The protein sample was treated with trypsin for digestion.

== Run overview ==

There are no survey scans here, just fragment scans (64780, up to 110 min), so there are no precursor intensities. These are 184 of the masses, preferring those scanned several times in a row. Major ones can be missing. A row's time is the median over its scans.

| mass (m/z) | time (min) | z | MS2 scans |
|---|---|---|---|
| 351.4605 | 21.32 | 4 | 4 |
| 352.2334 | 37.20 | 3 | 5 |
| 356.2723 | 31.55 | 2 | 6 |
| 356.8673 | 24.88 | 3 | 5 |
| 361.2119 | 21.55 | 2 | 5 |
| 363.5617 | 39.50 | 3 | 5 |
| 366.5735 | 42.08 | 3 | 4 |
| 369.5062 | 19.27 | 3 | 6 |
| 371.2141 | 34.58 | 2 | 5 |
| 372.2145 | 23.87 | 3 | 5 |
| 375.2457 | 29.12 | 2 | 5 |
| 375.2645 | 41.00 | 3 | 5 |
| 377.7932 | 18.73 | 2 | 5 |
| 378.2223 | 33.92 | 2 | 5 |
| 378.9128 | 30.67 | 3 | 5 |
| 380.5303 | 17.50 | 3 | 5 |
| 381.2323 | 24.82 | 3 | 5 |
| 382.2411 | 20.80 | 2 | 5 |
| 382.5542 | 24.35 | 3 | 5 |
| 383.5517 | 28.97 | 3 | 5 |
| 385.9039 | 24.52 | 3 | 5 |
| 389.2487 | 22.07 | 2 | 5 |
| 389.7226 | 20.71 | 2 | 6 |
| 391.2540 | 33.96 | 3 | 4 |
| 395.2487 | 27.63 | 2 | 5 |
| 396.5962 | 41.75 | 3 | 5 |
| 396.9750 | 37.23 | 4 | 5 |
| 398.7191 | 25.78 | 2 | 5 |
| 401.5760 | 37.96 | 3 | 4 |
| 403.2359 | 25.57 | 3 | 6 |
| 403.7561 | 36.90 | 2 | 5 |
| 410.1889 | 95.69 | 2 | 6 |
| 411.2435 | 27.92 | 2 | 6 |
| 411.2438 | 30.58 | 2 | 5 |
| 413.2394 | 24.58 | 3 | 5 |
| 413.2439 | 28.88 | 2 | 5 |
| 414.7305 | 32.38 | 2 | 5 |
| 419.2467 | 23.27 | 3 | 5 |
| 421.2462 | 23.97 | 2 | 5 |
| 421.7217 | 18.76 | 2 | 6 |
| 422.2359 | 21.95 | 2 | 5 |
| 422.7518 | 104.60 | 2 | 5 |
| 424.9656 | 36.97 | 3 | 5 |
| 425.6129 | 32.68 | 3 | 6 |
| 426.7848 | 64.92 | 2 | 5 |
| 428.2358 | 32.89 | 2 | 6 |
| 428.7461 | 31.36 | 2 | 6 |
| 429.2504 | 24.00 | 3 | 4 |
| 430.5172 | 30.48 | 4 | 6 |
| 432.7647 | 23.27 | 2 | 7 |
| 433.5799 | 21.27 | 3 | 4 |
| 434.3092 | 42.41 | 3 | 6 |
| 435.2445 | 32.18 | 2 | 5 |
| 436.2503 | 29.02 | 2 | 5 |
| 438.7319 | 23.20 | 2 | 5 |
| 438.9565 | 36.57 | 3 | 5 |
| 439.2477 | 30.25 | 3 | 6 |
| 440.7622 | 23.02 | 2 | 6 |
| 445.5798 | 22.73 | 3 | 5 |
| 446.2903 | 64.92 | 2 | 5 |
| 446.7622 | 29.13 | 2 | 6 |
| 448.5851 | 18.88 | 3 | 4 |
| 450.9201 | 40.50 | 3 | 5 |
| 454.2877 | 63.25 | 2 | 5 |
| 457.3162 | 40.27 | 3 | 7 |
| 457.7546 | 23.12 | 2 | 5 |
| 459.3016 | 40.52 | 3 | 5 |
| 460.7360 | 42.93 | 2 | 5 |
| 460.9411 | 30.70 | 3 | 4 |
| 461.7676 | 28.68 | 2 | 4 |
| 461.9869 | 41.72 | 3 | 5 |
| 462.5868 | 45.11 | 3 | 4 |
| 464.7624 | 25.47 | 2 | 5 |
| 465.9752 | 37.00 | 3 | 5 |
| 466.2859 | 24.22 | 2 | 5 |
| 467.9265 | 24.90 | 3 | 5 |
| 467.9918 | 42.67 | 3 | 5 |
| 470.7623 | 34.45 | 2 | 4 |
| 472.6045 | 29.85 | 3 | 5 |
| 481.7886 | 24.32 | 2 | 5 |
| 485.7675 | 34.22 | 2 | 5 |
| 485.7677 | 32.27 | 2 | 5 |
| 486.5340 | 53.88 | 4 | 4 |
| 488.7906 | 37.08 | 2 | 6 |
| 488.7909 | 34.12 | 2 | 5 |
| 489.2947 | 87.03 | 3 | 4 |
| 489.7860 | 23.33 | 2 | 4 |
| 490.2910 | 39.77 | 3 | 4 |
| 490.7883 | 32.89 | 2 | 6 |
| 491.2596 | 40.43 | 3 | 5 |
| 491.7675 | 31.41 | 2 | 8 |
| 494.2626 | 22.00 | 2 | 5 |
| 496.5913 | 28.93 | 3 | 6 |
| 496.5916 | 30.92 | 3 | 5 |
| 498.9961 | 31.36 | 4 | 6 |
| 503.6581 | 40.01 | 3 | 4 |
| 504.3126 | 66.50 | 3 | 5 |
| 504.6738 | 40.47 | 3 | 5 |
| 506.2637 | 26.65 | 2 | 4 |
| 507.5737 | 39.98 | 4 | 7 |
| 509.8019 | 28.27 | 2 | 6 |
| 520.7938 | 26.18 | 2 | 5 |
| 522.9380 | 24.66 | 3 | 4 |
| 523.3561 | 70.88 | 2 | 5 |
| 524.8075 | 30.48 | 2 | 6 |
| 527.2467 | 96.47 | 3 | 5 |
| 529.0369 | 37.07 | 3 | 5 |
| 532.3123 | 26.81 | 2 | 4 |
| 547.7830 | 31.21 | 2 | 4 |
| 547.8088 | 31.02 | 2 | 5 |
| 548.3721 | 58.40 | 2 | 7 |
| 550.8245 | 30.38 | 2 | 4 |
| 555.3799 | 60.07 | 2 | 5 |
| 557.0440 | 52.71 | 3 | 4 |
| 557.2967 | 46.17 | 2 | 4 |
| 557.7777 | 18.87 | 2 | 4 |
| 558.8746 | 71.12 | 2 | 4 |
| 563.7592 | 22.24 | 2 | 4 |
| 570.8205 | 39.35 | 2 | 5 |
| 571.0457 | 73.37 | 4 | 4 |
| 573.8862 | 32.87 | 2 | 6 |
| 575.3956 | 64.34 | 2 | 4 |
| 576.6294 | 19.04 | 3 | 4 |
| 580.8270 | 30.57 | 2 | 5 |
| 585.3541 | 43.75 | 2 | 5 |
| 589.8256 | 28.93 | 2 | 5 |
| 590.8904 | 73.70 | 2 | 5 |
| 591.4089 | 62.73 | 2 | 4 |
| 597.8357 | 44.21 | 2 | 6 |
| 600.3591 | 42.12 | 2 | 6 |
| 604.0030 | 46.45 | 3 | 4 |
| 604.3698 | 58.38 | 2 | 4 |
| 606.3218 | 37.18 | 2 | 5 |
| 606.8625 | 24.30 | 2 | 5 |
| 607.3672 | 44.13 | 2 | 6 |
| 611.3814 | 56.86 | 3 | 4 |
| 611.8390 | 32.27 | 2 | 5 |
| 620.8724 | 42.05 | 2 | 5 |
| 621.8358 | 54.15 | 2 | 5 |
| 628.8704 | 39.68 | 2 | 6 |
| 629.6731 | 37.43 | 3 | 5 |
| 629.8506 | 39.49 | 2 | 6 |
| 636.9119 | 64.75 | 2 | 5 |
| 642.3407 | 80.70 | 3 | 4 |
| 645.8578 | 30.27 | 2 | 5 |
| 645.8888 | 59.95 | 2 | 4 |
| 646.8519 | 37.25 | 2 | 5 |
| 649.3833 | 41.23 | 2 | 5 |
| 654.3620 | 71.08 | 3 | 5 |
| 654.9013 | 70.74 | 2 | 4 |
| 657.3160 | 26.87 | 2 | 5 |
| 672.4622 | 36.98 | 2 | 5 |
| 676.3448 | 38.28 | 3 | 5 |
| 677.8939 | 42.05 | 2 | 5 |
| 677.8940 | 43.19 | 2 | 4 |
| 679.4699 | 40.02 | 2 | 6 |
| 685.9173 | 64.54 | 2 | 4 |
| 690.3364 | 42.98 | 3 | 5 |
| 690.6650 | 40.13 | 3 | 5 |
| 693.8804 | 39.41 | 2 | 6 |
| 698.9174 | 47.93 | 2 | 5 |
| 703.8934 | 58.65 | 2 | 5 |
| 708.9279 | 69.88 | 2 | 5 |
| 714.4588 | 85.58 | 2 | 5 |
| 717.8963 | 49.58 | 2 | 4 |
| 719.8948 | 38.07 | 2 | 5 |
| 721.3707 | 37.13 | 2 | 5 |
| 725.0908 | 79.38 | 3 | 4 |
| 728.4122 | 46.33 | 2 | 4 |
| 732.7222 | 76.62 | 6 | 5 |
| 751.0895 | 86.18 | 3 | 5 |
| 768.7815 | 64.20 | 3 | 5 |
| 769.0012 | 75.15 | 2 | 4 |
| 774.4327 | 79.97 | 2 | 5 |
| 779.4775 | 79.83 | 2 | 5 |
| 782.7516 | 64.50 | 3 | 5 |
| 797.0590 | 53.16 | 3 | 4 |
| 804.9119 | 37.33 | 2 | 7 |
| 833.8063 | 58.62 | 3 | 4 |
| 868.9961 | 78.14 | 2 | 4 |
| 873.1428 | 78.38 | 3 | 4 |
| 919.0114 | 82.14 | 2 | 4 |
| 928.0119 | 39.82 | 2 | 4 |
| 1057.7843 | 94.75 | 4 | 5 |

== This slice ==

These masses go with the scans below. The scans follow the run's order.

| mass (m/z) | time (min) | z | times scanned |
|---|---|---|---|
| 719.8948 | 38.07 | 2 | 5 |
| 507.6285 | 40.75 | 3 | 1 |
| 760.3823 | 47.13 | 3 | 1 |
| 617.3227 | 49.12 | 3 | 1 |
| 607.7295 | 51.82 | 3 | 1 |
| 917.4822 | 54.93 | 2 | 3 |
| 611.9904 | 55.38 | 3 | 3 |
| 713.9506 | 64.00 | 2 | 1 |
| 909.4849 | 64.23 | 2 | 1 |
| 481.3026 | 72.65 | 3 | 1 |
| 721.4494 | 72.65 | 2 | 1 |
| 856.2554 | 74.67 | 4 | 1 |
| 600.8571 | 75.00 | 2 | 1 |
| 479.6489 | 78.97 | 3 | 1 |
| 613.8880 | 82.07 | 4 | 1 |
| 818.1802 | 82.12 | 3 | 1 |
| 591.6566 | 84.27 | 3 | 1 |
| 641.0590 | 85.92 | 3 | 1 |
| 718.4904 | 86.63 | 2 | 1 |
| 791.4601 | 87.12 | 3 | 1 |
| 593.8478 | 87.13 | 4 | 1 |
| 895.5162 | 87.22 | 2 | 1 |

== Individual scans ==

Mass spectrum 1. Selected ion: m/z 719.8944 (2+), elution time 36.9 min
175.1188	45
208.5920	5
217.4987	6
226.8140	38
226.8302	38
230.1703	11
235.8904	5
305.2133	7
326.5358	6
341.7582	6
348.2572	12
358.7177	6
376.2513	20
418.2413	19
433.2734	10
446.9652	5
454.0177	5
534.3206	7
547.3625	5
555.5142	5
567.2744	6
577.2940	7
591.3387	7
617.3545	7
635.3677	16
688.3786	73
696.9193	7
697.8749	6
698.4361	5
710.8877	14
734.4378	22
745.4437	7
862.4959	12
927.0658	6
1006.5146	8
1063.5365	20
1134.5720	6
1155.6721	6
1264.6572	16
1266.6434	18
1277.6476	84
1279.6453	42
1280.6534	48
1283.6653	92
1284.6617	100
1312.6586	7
Labelled peaks: y1 (175.1188), cleaved tag (305.2133), a1 (348.2572), b1 (376.2513), b2 (433.2734), b3 (534.3206), y5 (577.2940), b4-H2O (617.3545), b4 (635.3677), prec-H2O 2+ (710.8877), b5 (734.4378), b6 (862.4959), y9 (1006.5146), y10 (1063.5365)
Matches:
  (tmtpro)-AGTTVQSTVDR (confidence 0.99)

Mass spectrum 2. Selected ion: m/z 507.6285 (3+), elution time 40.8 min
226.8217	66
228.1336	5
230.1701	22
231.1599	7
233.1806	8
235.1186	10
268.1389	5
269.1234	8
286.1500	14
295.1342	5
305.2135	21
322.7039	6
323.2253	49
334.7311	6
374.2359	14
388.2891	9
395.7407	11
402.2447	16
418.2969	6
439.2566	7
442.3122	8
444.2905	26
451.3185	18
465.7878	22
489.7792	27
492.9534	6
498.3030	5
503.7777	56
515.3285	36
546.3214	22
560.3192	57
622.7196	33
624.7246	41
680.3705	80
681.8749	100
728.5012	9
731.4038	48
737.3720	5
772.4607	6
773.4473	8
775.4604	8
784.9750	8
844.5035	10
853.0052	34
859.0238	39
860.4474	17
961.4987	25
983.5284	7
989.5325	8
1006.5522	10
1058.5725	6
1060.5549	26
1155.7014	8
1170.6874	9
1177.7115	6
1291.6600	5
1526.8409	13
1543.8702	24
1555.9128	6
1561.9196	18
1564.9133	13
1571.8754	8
Labelled peaks: b1 2+ (231.1599), y2-NH3 (286.1500), cleaved tag (305.2135), b3-NH3 2+ (322.7039), b4 2+ (395.7407), y3 (402.2447), b5 2+ (439.2566), y4-NH3 (498.3030), b6 2+ (503.7777), y4 (515.3285), b7 2+ (560.3192), y6 (731.4038), b4-H2O (772.4607), b4-NH3 (773.4473), y7 (860.4474), y8 (961.4987), b6 (1006.5522), y9 (1060.5549)
Matches:
  (tmtpro)-RVTESELVQR (confidence 0.99)

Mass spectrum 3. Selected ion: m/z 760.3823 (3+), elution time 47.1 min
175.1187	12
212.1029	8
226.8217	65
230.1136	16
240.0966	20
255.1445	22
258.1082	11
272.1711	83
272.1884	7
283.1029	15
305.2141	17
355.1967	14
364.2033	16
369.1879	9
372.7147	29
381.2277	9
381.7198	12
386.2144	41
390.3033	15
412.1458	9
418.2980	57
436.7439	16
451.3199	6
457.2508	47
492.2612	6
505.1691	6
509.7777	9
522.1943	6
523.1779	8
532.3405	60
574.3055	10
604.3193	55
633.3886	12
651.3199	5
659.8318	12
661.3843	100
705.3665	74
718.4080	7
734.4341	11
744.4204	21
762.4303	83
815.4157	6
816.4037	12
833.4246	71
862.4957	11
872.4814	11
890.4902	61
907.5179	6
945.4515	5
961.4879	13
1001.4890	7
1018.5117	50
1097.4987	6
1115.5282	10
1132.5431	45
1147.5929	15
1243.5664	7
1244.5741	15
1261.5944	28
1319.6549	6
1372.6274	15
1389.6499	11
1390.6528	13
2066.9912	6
Labelled peaks: y1 (175.1187), internal NP (212.1029), internal TQ (230.1136), internal QE-H2O (240.0966), y2-NH3 (255.1445), internal QE (258.1082), y2 (272.1711), cleaved tag (305.2141), y3-NH3 (369.1879), y3 (386.2144), a1 (390.3033), b1 (418.2980), y4 (457.2508), b2 (532.3405), y5 (604.3193), a3 (633.3886), b3 (661.3843), y6 (705.3665), a4 (734.4341), b4-H2O (744.4204), b4 (762.4303), y7-H2O (815.4157), y7-NH3 (816.4037), y7 (833.4246), a5 (862.4957), b5-H2O (872.4814), b5 (890.4902), y8 (961.4879), y9 (1018.5117), y10-NH3 (1115.5282), y10 (1132.5431), b7 (1147.5929), y11-NH3 (1244.5741), y11 (1261.5944), y12-NH3 (1372.6274), y12 (1389.6499), y12 iso1 (1390.6528)
Matches:
  (tmtpro)-LNETQQENGQQTFANPR (confidence 0.99)

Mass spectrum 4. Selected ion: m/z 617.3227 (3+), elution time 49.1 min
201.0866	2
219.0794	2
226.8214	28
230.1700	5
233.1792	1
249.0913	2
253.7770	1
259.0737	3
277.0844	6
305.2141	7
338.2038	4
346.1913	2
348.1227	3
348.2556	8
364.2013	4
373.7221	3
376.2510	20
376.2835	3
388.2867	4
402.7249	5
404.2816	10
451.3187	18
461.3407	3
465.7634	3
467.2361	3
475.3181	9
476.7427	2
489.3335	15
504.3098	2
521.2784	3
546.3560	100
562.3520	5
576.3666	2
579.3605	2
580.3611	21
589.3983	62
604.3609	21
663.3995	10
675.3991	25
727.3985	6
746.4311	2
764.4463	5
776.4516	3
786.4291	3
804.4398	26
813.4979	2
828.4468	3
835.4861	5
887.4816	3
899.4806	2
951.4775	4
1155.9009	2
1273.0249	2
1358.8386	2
Labelled peaks: cleaved tag (305.2141), internal AEM(ox) (348.1227), y3 2+ (364.2013), a1 (376.2835), b1 (404.2816), y1 (451.3187), b2 (475.3181), y2-H2O (562.3520), a3 (576.3666), y2 (580.3611), b3 (604.3609), y3-CH4SO (663.3995), b4 (675.3991), y3 (727.3985), y4-CH4SO (764.4463), b5-H2O (786.4291), b5 (804.4398), y4 (828.4468), y5-CH4SO (835.4861), b6-CH4SO (887.4816), y5 (899.4806), b6 (951.4775)
Matches:
  (tmtpro)-VAEAEM(ox)ATM(ox)EK(tmtpro) (confidence 0.99)

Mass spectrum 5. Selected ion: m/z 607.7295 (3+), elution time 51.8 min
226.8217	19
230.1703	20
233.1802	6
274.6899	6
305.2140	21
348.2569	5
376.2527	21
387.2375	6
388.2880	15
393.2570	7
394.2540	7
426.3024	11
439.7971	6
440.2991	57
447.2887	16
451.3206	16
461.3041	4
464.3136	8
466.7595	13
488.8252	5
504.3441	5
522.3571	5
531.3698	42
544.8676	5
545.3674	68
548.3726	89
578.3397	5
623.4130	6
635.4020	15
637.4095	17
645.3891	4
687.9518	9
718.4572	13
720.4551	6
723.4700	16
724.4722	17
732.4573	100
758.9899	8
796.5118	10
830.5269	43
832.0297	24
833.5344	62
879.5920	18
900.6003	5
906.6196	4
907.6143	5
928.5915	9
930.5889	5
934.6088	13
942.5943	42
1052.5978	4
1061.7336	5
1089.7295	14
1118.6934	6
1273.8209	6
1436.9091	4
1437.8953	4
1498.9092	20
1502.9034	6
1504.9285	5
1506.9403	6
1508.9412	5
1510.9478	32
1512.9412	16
Labelled peaks: y2 2+ (274.6899), cleaved tag (305.2140), a1 (348.2569), b1 (376.2527), b3 2+ (440.2991), b2 (447.2887), y1 (451.3206), b4 2+ (488.8252), internal AK(tmtpro) (504.3441), b5 2+ (545.3674), y2 (548.3726), y3 (635.4020), b7 2+ (637.4095), y7 2+ (687.9518), y8 2+ (723.4700), y4 (732.4573), b3 (879.5920), y6 (942.5943), a5 (1061.7336), b5 (1089.7295), b7 (1273.8209)
Matches:
  (tmtpro)-AAK(tmtpro)PLPSPK(tmtpro) (confidence 0.99)

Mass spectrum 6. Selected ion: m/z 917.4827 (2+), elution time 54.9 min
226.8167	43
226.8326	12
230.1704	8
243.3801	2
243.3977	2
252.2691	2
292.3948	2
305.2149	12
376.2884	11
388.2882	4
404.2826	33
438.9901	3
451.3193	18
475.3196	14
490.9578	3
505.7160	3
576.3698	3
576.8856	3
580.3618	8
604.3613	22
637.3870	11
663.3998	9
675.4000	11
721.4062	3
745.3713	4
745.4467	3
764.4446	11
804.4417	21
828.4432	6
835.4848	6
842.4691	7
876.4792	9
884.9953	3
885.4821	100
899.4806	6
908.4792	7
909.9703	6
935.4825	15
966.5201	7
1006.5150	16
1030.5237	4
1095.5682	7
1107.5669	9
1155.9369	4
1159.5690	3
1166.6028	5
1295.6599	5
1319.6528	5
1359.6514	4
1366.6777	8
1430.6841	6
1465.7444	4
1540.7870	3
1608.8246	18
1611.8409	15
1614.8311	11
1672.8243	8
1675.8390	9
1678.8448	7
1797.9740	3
Against scan 4, this peptide measures about 16.00 Da lighter. Recurring here: scan 4's b2, b3, b4, b5, y1, y2, y4 and y5. Shifted by that mass: scan 4's b6 to 935.4825.
Labelled peaks: cleaved tag (305.2149), a1 (376.2884), b1 (404.2826), y1 (451.3193), b2 (475.3196), a3 (576.3698), y2 (580.3618), b3 (604.3613), y3-CH4SO (663.3998), b4 (675.4000), y4-CH4SO (764.4446), b5 (804.4417), y4 (828.4432), y5-CH4SO (835.4848), prec-CH4SO 2+ (885.4821), y5 (899.4806), prec-H2O 2+ (908.4792), b6 (935.4825), y6-CH4SO (966.5201), b7 (1006.5150), y6 (1030.5237), y7-CH4SO (1095.5682), b8 (1107.5669), y7 (1159.5690), y8-CH4SO (1166.6028), b10-CH4SO (1319.6528), y9 (1359.6514), y10-CH4SO (1366.6777), y10 (1430.6841)
Matches:
  (tmtpro)-VAEAEMATM(ox)EK(tmtpro) (confidence 0.99)

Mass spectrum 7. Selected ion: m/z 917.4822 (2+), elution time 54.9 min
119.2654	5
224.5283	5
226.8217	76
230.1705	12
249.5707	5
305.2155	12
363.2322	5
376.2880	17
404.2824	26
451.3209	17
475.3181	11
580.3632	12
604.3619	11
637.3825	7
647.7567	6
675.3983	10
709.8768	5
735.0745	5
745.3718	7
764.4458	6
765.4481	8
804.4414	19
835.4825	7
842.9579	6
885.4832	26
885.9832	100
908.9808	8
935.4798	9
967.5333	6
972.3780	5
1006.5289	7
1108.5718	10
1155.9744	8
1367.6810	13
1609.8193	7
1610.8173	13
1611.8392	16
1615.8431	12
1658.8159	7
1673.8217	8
The same precursor as scan 6 and at about the same time. Shared peaks include that scan's b2, b3, b4, b5, b6, b7, y1 and y2.
Labelled peaks: cleaved tag (305.2155), a1 (376.2880), b1 (404.2824), y1 (451.3209), b2 (475.3181), y2 (580.3632), b3 (604.3619), b4 (675.3983), y4-CH4SO (764.4458), b5 (804.4414), y5-CH4SO (835.4825), prec-CH4SO 2+ (885.4832), prec-NH3 2+ (908.9808), b6 (935.4798), b7 (1006.5289)
Matches:
  (tmtpro)-VAEAEMATM(ox)EK(tmtpro) (confidence 0.98)

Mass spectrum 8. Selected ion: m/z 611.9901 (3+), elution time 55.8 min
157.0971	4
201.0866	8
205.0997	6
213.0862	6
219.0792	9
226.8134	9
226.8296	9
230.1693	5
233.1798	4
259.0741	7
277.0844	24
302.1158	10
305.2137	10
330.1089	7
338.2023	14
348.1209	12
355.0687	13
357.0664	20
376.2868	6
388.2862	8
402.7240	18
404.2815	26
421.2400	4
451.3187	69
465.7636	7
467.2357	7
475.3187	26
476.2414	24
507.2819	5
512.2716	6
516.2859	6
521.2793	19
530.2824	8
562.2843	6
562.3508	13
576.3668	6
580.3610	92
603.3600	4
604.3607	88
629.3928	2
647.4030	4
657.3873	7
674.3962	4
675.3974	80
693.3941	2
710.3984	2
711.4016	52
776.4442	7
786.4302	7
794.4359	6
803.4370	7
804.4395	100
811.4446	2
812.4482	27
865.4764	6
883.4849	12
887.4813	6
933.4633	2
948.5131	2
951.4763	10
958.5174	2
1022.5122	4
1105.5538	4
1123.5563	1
The same neutral mass as scan 7, at another charge. A modification may sit on another residue here, which would move the fragments between the two sites. Recurring here: that scan's b1, b2, b3, b4, b5, y1 and y2.
Labelled peaks: internal AE (201.0866), internal M(ox)A (219.0792), internal EM(ox)-H2O (259.0741), internal EM(ox) (277.0844), cleaved tag (305.2137), internal AEM(ox)-H2O (330.1089), internal AEM(ox) (348.1209), a1 (376.2868), b1 (404.2815), y1 (451.3187), b2 (475.3187), y2-H2O (562.3508), a3 (576.3668), y2 (580.3610), b3 (604.3607), a4 (647.4030), b4-H2O (657.3873), b4 (675.3974), y3-H2O (693.3941), y3 (711.4016), a5 (776.4442), b5-H2O (786.4302), y4-H2O (794.4359), b5 (804.4395), y4 (812.4482), y5-H2O (865.4764), y5 (883.4849), b6-CH4SO (887.4813), b6-H2O (933.4633), b6 (951.4763), b7-CH4SO (958.5174), b7 (1022.5122), b8-H2O (1105.5538), b8 (1123.5563)
Matches:
  (tmtpro)-VAEAEM(ox)ATMEK(tmtpro) (confidence 0.99)

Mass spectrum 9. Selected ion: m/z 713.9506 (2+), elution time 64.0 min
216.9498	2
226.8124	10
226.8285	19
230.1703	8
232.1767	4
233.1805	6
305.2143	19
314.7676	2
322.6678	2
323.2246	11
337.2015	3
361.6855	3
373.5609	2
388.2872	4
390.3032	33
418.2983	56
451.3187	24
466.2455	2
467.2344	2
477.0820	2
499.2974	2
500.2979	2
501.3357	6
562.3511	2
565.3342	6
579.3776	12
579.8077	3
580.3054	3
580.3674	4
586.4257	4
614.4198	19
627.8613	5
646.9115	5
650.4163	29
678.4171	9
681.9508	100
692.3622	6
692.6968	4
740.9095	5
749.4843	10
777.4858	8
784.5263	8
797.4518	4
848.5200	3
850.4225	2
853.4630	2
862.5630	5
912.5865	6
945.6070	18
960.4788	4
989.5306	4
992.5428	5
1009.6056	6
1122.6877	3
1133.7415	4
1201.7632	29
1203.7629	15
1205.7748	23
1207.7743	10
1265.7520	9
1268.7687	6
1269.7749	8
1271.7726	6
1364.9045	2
Labelled peaks: cleaved tag (305.2143), a1 (390.3032), b1 (418.2983), y1 (451.3187), b2-CH4SO (501.3357), y2-NH3 (562.3511), b2 (565.3342), y2 (579.3776), b3-CH4SO (614.4198), y3 (650.4163), b3 (678.4171), prec-CH4SO 2+ (681.9508), y4 (749.4843), b4 (777.4858), b5-CH4SO (784.5263), b5 (848.5200), y5 (862.5630), b6-CH4SO (912.5865), y6-CH4SO (945.6070), y6 (1009.6056)
Matches:
  (tmtpro)-IM(ox)LVAQK(tmtpro) (confidence 0.99)

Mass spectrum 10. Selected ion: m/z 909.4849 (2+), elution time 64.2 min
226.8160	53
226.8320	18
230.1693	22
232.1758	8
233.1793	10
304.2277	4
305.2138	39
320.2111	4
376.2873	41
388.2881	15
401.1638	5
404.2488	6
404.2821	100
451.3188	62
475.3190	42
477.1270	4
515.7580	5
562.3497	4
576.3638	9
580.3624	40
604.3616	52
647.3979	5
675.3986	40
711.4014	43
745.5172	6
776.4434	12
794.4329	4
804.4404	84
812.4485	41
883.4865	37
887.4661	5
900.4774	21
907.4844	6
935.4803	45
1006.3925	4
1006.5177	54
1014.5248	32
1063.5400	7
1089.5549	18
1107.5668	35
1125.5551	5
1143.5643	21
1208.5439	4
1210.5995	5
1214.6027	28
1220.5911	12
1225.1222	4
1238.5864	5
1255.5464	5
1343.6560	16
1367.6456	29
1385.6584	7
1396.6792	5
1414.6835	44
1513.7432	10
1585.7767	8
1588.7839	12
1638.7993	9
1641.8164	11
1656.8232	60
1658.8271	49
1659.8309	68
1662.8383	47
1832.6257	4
Relative to scan 8, this peptide measures about 15.99 Da lighter. The peaks in common include that scan's b3, b4, b5, y1, y2, y3, y4 and y5. Moved by the same mass: scan 8's b6 to 935.4803, b7 to 1006.5177, b8 to 1107.5668.
Labelled peaks: cleaved tag (305.2138), a1 (376.2873), internal AEAE (401.1638), b1 (404.2821), y1 (451.3188), b2 (475.3190), y2-H2O (562.3497), a3 (576.3638), y2 (580.3624), b3 (604.3616), b4 (675.3986), y3 (711.4014), a5 (776.4434), y4-H2O (794.4329), b5 (804.4404), y4 (812.4485), y5 (883.4865), prec-H2O 2+ (900.4774), a6 (907.4844), b6 (935.4803), b7 (1006.5177), y6 (1014.5248), b8-H2O (1089.5549), b8 (1107.5668), y7-H2O (1125.5551), y7 (1143.5643), y8 (1214.6027), b9-H2O (1220.5911), y9 (1343.6560), b10 (1367.6456), y10-H2O (1396.6792), y10 (1414.6835)
Matches:
  (tmtpro)-VAEAEMATMEK(tmtpro) (confidence 0.99)

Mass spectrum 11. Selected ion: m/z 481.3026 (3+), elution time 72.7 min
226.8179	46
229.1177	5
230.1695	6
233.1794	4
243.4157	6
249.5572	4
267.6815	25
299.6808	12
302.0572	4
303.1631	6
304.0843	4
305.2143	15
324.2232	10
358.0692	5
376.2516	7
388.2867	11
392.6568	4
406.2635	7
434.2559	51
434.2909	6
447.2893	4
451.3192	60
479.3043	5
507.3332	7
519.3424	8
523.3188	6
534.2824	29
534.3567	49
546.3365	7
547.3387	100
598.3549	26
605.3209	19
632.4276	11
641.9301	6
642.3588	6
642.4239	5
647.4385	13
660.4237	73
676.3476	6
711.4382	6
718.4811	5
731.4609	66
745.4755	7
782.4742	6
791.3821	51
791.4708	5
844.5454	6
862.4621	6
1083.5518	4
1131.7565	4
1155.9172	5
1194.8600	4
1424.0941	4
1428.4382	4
Labelled peaks: y2-CH4SO 2+ (267.6815), y2 2+ (299.6808), cleaved tag (305.2143), a1 (406.2635), b1 (434.2559), y1-NH3 (434.2909), y1 (451.3192), a2 (519.3424), y2-CH4SO (534.3567), b2 (547.3387), y2 (598.3549), a3 (632.4276), y3-CH4SO (647.4385), b3 (660.4237), y3 (711.4382), y4-CH4SO (718.4811), b4 (731.4609), y4 (782.4742), b5 (844.5454)
Matches:
  (tmtpro)-ELLALM(ox)K(tmtpro) (confidence 0.99)

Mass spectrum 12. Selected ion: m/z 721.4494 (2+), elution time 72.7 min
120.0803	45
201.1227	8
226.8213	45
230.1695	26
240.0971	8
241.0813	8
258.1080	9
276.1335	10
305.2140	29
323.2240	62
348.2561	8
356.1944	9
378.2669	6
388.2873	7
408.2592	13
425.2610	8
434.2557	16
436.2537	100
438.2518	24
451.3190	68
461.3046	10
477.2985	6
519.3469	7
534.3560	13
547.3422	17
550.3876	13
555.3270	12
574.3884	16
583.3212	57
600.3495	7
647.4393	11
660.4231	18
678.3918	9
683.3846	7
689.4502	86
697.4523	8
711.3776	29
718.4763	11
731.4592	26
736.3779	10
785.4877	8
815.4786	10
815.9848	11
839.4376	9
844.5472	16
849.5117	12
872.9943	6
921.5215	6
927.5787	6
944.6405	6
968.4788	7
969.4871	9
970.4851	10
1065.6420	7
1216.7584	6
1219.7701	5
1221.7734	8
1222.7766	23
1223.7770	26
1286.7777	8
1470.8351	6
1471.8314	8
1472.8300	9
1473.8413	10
Same neutral mass as scan 11, at another charge and at about the same time. Recurring here: scan 11's b1, b2, b3, b4, b5 and y1.
Labelled peaks: cleaved tag (305.2140), b1 (434.2557), y1 (451.3190), a2 (519.3469), y2-CH4SO (534.3560), b2 (547.3422), y3-CH4SO (647.4393), b3 (660.4231), prec-CH4SO 2+ (689.4502), y4-CH4SO (718.4763), b4 (731.4592), b5 (844.5472), b6-CH4SO (927.5787), y6-CH4SO (944.6405)
Matches:
  (tmtpro)-ELLALM(ox)K(tmtpro) (confidence 0.99)

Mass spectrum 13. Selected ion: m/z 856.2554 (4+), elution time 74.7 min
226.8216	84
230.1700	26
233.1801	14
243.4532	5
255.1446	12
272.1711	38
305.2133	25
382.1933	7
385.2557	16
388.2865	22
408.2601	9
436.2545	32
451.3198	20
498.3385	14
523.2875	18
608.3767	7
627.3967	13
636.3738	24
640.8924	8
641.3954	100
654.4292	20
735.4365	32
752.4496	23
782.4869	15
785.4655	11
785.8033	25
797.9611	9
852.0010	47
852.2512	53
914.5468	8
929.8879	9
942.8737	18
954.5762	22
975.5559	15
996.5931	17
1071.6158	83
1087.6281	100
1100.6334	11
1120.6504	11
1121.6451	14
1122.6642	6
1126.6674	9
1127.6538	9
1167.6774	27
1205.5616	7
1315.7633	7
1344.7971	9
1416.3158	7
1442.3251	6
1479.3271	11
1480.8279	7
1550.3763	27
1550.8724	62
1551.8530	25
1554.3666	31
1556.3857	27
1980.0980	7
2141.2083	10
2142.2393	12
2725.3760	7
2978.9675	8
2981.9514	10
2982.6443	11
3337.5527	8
Labelled peaks: y2-NH3 (255.1446), y2 (272.1711), cleaved tag (305.2133), y3 (385.2557), a1 (408.2601), b1 (436.2545), y4 (498.3385), b2 (523.2875), a3 (608.3767), b3 (636.3738), b6 2+ (641.3954), y6 (654.4292), b4 (735.4365), b12 3+ (752.4496), y7 (782.4869), b13 3+ (785.4655), b13 3+ iso1 (785.8033), b9 2+ (797.9611), prec-NH3 4+ (852.0010), prec-NH3 4+ iso1 (852.2512), y14 2+ (914.5468), y9 (954.5762), b19 3+ (975.5559), y11 (1167.6774), y17 (2141.2083)
Matches:
  (tmtpro)-MSLVNK(tmtpro)PSEDIK(tmtpro)VNATQGVIIPR (confidence 0.99)

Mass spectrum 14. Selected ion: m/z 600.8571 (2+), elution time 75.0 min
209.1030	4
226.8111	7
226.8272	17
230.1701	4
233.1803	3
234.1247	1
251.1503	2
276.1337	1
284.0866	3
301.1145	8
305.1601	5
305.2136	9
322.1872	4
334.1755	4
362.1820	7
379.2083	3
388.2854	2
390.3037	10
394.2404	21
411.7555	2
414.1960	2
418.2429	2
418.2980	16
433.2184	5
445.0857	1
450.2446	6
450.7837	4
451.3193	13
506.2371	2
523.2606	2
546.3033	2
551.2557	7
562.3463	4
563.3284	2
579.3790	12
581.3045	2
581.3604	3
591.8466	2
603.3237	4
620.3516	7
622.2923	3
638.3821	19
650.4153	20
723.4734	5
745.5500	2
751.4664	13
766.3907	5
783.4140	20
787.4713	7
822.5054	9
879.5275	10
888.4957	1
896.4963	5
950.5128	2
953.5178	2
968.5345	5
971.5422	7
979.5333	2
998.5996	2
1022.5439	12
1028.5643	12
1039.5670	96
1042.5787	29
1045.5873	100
Labelled peaks: internal AGF (276.1337), y2-NH3 (305.1601), cleaved tag (305.2136), y2 (322.1872), internal YGL (334.1755), y3-NH3 (362.1820), y3 (379.2083), a1 (390.3037), b1 (418.2980), y4-NH3 (433.2184), y4 (450.2446), y5-NH3 (546.3033), y5 (563.3284), b2 (581.3604), prec-H2O 2+ (591.8466), y6-NH3 (603.3237), y6 (620.3516), b3 (638.3821), a4 (723.4734), b4 (751.4664), y7-NH3 (766.3907), y7 (783.4140), b5 (822.5054), b6 (879.5275)
Matches:
  (tmtpro)-IYGLAGFR (confidence 0.99)

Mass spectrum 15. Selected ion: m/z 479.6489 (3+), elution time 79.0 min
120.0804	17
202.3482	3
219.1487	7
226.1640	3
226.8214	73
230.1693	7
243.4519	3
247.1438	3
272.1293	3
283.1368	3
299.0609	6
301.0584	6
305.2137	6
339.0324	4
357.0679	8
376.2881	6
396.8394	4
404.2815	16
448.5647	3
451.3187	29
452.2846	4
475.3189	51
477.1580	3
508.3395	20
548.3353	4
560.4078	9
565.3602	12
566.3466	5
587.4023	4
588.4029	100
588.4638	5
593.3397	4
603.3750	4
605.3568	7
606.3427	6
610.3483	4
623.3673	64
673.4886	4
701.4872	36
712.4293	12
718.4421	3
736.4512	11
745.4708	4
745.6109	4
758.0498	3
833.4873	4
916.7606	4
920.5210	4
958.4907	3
Labelled peaks: y1 2+ (226.1640), cleaved tag (305.2137), y1 (451.3187), b1 (475.3189), y2-H2O (548.3353), a2 (560.4078), y2 (566.3466), b2 (588.4029), y3-H2O (605.3568), y3-NH3 (606.3427), y3 (623.3673), a3 (673.4886), b3 (701.4872), y4-H2O (718.4421), y4 (736.4512)
Matches:
  (ac)-K(tmtpro)LIIGDK(tmtpro) (confidence 0.99)

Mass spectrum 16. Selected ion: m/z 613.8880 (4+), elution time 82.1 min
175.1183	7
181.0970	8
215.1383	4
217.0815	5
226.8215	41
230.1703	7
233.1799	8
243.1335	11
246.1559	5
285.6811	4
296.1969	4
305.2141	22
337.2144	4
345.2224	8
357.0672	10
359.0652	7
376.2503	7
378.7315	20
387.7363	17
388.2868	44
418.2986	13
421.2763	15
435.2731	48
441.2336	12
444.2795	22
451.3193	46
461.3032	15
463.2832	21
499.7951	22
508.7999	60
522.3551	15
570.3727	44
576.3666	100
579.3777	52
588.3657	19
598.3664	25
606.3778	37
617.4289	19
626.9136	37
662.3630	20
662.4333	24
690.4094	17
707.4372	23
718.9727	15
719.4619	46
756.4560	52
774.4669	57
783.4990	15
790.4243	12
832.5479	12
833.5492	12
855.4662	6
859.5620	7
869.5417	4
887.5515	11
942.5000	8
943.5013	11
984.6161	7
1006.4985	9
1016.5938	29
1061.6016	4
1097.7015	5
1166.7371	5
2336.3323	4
Labelled peaks: internal TI (215.1383), internal IE (243.1335), cleaved tag (305.2141), b1 (376.2503), internal PTIE (441.2336), y1 (451.3193), b2 (463.2832), y2 (522.3551), y5 2+ (570.3727), b3 (576.3666), y3 (579.3777), internal ALK(tmtpro) (617.4289), y6 2+ (626.9136), y7 2+ (662.4333), y4-NH3 (690.4094), y4 (707.4372), y8 2+ (718.9727), b5-H2O (756.4560), b5 (774.4669), y9 2+ (783.4990), a6 (859.5620), b6-H2O (869.5417), b6 (887.5515), b7 (1016.5938)
Matches:
  (tmtpro)-ASLPTIELALK(tmtpro)QGAK(tmtpro) (confidence 0.99)
Probable co-eluting peptide: (tmtpro)-LTSLLSEQGIM(ox)VAR/3 at m/z 613.35, with y1 (175.1183), y2 (246.1559), y3 (345.2224), b3 (606.3778), y6 (662.3630), b4 (719.4619), y7 (790.4243), b5 (832.5479), y9 (1006.4985)

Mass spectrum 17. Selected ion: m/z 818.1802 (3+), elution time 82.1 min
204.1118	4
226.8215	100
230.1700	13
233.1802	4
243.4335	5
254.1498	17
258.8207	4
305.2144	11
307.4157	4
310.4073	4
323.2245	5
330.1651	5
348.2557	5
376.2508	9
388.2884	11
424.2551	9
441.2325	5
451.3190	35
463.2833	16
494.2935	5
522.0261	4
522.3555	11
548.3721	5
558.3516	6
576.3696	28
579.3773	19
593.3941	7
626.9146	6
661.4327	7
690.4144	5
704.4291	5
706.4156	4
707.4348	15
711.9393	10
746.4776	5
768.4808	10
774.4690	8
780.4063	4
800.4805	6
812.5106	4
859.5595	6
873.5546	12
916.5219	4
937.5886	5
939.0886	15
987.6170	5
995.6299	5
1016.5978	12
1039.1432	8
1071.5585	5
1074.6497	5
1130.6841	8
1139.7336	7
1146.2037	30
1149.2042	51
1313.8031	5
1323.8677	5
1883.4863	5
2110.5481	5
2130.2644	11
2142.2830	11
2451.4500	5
The same neutral mass as scan 16, at another charge and at about the same time. The peaks in common include that scan's b3, b5, b7, y1, y2, y3, y4 and y6 2+.
Labelled peaks: cleaved tag (305.2144), a1 (348.2557), b1 (376.2508), internal PTIE (441.2325), y1 (451.3190), b2 (463.2833), y2 (522.3555), a3 (548.3721), b3-H2O (558.3516), b3 (576.3696), y3 (579.3773), y6 2+ (626.9146), y4-NH3 (690.4144), y4 (707.4348), a5 (746.4776), b5 (774.4690), prec-NH3 3+ (812.5106), b11 2+ (873.5546), b12 2+ (937.5886), y12 2+ (939.0886), y13 2+ (995.6299), b7 (1016.5978), y14 2+ (1039.1432), y5 (1139.7336), b10 (1313.8031), y7 (1323.8677)
Matches:
  (tmtpro)-ASLPTIELALK(tmtpro)QGAK(tmtpro) (confidence 0.99)

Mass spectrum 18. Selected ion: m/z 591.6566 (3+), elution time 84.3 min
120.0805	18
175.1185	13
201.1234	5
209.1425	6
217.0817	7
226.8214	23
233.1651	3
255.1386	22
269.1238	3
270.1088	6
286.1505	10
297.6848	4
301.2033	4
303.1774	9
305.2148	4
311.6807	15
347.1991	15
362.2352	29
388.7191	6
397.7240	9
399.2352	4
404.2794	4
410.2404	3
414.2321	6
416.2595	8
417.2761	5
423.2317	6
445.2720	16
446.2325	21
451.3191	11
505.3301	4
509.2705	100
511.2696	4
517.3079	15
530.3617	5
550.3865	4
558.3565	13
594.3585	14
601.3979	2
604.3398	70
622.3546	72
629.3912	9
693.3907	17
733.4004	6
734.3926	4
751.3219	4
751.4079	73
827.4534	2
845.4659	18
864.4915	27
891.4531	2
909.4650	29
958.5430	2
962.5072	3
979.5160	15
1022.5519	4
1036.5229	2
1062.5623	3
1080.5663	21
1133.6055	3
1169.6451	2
Labelled peaks: immonium F (120.0805), y1 (175.1185), internal TD (217.0817), y2-NH3 (286.1505), y2 (303.1774), cleaved tag (305.2148), b1 (362.2352), y3-NH3 (399.2352), y3 (416.2595), b2-CH4SO (445.2720), b2 (509.2705), y4 (517.3079), b3-CH4SO (558.3565), a3 (594.3585), y5 (604.3398), b3 (622.3546), b4-CH4SO (629.3912), b4 (693.3907), y6-H2O (733.4004), y6 (751.4079), b6-CH4SO (845.4659), y7 (864.4915), b6-H2O (891.4531), b6 (909.4650), y8 (979.5160), b7 (1022.5519), y9-H2O (1062.5623), y9 (1080.5663)
Matches:
  (tmtpro)-GM(ox)LATDLFSTLQR (confidence 0.99)

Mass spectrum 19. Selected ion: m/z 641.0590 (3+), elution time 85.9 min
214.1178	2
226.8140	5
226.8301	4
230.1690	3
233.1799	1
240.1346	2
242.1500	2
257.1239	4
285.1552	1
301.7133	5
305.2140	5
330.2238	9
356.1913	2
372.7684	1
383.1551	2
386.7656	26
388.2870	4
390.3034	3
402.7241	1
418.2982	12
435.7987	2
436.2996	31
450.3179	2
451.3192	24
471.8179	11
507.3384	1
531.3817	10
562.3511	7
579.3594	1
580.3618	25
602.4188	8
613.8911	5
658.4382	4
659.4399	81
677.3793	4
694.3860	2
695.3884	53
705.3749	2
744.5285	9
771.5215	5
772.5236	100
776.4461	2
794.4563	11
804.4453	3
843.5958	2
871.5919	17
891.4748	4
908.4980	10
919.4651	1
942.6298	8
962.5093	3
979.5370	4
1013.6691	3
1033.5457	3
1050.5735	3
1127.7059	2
Labelled peaks: internal NV (214.1178), internal LAG (242.1500), internal AAN (257.1239), internal ANV (285.1552), cleaved tag (305.2140), internal VAAN (356.1913), a1 (390.3034), b1 (418.2982), y1 (451.3192), b2 (531.3817), y2-H2O (562.3511), y2 (580.3618), b3 (602.4188), b4 (659.4399), y3-H2O (677.3793), y3 (695.3884), a5 (744.5285), b5 (772.5236), y4-H2O (776.4461), y4 (794.4563), a6 (843.5958), b6 (871.5919), y5-NH3 (891.4748), y5 (908.4980), b7 (942.6298), y6-NH3 (962.5093), y6 (979.5370), b8 (1013.6691), y7-NH3 (1033.5457), y7 (1050.5735), b9 (1127.7059)
Matches:
  (tmtpro)-ILAGLVAANVDEK(tmtpro) (confidence 0.99)

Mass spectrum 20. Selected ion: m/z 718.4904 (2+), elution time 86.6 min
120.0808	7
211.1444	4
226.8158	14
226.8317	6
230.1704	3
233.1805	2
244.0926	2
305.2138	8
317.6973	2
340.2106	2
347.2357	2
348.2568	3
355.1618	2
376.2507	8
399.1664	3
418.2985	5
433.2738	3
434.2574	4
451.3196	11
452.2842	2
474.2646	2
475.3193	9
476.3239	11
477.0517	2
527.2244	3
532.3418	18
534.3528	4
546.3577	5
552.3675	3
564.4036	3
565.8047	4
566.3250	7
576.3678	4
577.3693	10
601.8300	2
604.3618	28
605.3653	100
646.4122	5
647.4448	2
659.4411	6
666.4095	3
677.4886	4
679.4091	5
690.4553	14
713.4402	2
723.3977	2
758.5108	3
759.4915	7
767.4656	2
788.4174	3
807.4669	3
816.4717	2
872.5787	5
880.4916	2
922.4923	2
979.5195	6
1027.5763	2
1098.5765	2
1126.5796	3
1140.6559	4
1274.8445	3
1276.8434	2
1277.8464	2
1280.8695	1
Labelled peaks: cleaved tag (305.2138), b1 (434.2574), y1 (451.3196), y2 (564.4036), b3 (646.4122), y3 (677.4886), b4 (759.4915), b5 (872.5787)
Matches:
  (tmtpro)-EVLILLK(tmtpro) (confidence 0.45)
  (tmtpro)-EVLLLLK(tmtpro) (confidence 0.45)
Mass alone cannot separate the I and L versions.

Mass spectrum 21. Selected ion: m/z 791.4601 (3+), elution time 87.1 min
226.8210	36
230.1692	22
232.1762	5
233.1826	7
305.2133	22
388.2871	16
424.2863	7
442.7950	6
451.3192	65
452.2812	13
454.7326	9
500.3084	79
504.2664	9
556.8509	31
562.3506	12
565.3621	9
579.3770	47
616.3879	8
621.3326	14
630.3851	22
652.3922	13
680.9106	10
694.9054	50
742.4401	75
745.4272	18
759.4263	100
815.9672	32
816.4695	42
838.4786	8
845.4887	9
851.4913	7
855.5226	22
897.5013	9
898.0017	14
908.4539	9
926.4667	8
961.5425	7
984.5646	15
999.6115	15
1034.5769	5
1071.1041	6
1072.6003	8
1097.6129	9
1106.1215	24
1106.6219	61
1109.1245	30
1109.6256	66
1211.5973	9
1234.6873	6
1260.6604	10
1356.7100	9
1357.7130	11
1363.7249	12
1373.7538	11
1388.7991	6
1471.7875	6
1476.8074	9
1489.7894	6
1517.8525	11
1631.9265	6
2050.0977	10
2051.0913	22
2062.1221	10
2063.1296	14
Labelled peaks: cleaved tag (305.2133), a1 (424.2863), b2 2+ (442.7950), y1 (451.3192), b1 (452.2812), b3 2+ (500.3084), b4 2+ (556.8509), y2-NH3 (562.3506), y2 (579.3770), b5 2+ (630.3851), b6 2+ (694.9054), y3 (742.4401), b7 2+ (759.4263), b8 2+ (815.9672), b8 2+ iso1 (816.4695), y4 (855.5226), b9 2+ (897.5013), b9 2+ iso1 (898.0017), y5 (984.5646), b3 (999.6115), y8 (1373.7538), b6 (1388.7991), b7 (1517.8525)
Matches:
  (tmtpro)-FK(tmtpro)DIFEEIYQK(tmtpro) (confidence 0.99)
Probable co-eluting peptide: (tmtpro)-ANMFGTVADYFAQSNK(tmtpro)/3 at m/z 791.41, with y2 (565.3621), b3 (621.3326), y3 (652.3922), y5 (851.4913), b6 (926.4667), b9 (1211.5973)

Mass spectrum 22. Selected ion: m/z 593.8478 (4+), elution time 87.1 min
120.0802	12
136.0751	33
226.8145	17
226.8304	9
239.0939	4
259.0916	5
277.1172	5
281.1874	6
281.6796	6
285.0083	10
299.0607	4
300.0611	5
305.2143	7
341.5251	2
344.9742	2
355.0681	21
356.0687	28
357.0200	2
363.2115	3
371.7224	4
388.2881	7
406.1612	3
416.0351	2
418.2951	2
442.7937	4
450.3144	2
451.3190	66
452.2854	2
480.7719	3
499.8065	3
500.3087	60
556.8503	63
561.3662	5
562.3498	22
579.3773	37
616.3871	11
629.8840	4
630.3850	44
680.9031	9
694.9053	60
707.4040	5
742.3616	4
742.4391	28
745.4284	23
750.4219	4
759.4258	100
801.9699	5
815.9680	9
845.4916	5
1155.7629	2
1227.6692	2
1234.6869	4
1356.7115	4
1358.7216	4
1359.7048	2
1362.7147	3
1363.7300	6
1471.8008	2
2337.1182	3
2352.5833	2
Same neutral mass as scan 21, in a different charge state and at about the same time. Shared peaks include that scan's b4 2+, b5 2+, b6 2+, b7 2+, b8 2+, y1, y2 and y3.
Labelled peaks: immonium F (120.0802), immonium Y (136.0751), internal EE (259.0916), internal FE (277.1172), y2-NH3 2+ (281.6796), cleaved tag (305.2143), y3-NH3 2+ (363.2115), y3 2+ (371.7224), internal FEE (406.1612), b2 2+ (442.7937), y1 (451.3190), b1 (452.2854), b3 2+ (500.3087), b4 2+ (556.8503), y2-H2O (561.3662), y2-NH3 (562.3498), y2 (579.3773), b5 2+ (630.3850), b6 2+ (694.9053), y3 (742.4391), b7-H2O 2+ (750.4219), b7 2+ (759.4258), b8 2+ (815.9680)
Matches:
  (tmtpro)-FK(tmtpro)DIFEEIYQK(tmtpro) (confidence 0.99)

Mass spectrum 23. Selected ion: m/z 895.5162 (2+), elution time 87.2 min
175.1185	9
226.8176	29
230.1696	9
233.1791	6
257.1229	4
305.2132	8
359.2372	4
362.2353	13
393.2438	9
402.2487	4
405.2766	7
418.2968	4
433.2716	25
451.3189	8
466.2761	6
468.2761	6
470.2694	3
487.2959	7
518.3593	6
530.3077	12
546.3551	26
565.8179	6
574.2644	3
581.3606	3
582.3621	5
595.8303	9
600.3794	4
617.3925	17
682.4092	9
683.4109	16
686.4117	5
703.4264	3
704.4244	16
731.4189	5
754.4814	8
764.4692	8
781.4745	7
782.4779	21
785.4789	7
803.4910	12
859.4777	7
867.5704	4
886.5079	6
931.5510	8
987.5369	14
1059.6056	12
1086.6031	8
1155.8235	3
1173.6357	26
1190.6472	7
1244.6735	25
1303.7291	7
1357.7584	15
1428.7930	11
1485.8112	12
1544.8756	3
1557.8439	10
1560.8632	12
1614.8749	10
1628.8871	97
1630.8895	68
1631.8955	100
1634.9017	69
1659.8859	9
Labelled peaks: y1 (175.1185), cleaved tag (305.2132), y3 (359.2372), b1 (362.2353), a2 (405.2766), b2 (433.2716), y4-NH3 (470.2694), y4 (487.2959), a3 (518.3593), b3 (546.3551), y5 (600.3794), b4 (617.3925), b5-H2O (686.4117), b5 (704.4244), y6 (731.4189), b6-H2O (785.4789), b6 (803.4910), y7 (859.4777), prec-H2O 2+ (886.5079), b7 (931.5510), y8 (987.5369), b8 (1059.6056), y9 (1086.6031), y10 (1173.6357), b9 (1190.6472), y11 (1244.6735), b10 (1303.7291), y12 (1357.7584), y13 (1428.7930), b12 (1544.8756)
Matches:
  (tmtpro)-GALASVQQMIQLAR (confidence 0.99)

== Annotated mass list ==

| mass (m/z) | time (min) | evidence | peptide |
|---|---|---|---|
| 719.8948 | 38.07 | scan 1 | (tmtpro)-AGTTVQSTVDR |
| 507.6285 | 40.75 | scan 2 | (tmtpro)-RVTESELVQR |
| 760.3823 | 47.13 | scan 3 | (tmtpro)-LNETQQENGQQTFANPR |
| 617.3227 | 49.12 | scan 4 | (tmtpro)-VAEAEM(ox)ATM(ox)EK(tmtpro) |
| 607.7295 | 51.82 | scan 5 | (tmtpro)-AAK(tmtpro)PLPSPK(tmtpro) |
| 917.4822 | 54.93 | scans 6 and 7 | (tmtpro)-VAEAEMATM(ox)EK(tmtpro) |
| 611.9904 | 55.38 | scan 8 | (tmtpro)-VAEAEM(ox)ATMEK(tmtpro) |
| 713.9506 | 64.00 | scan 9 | (tmtpro)-IM(ox)LVAQK(tmtpro) |
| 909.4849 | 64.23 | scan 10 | (tmtpro)-VAEAEMATMEK(tmtpro) |
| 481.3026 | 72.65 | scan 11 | (tmtpro)-ELLALM(ox)K(tmtpro) |
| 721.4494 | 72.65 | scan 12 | (tmtpro)-ELLALM(ox)K(tmtpro) |
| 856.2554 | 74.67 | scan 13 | (tmtpro)-MSLVNK(tmtpro)PSEDIK(tmtpro)VNATQGVIIPR |
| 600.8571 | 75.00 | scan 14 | (tmtpro)-IYGLAGFR |
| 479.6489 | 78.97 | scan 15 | (ac)-K(tmtpro)LIIGDK(tmtpro) |
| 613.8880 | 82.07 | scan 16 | (tmtpro)-ASLPTIELALK(tmtpro)QGAK(tmtpro) |
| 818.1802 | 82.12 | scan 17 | (tmtpro)-ASLPTIELALK(tmtpro)QGAK(tmtpro) |
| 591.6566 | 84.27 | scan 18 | (tmtpro)-GM(ox)LATDLFSTLQR |
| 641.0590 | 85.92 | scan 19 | (tmtpro)-ILAGLVAANVDEK(tmtpro) |
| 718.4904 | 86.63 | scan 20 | (tmtpro)-EVLILLK(tmtpro) (I or L uncertain) |
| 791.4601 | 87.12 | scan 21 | (tmtpro)-FK(tmtpro)DIFEEIYQK(tmtpro) |
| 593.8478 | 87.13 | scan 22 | (tmtpro)-FK(tmtpro)DIFEEIYQK(tmtpro) |
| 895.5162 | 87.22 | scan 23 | (tmtpro)-GALASVQQMIQLAR |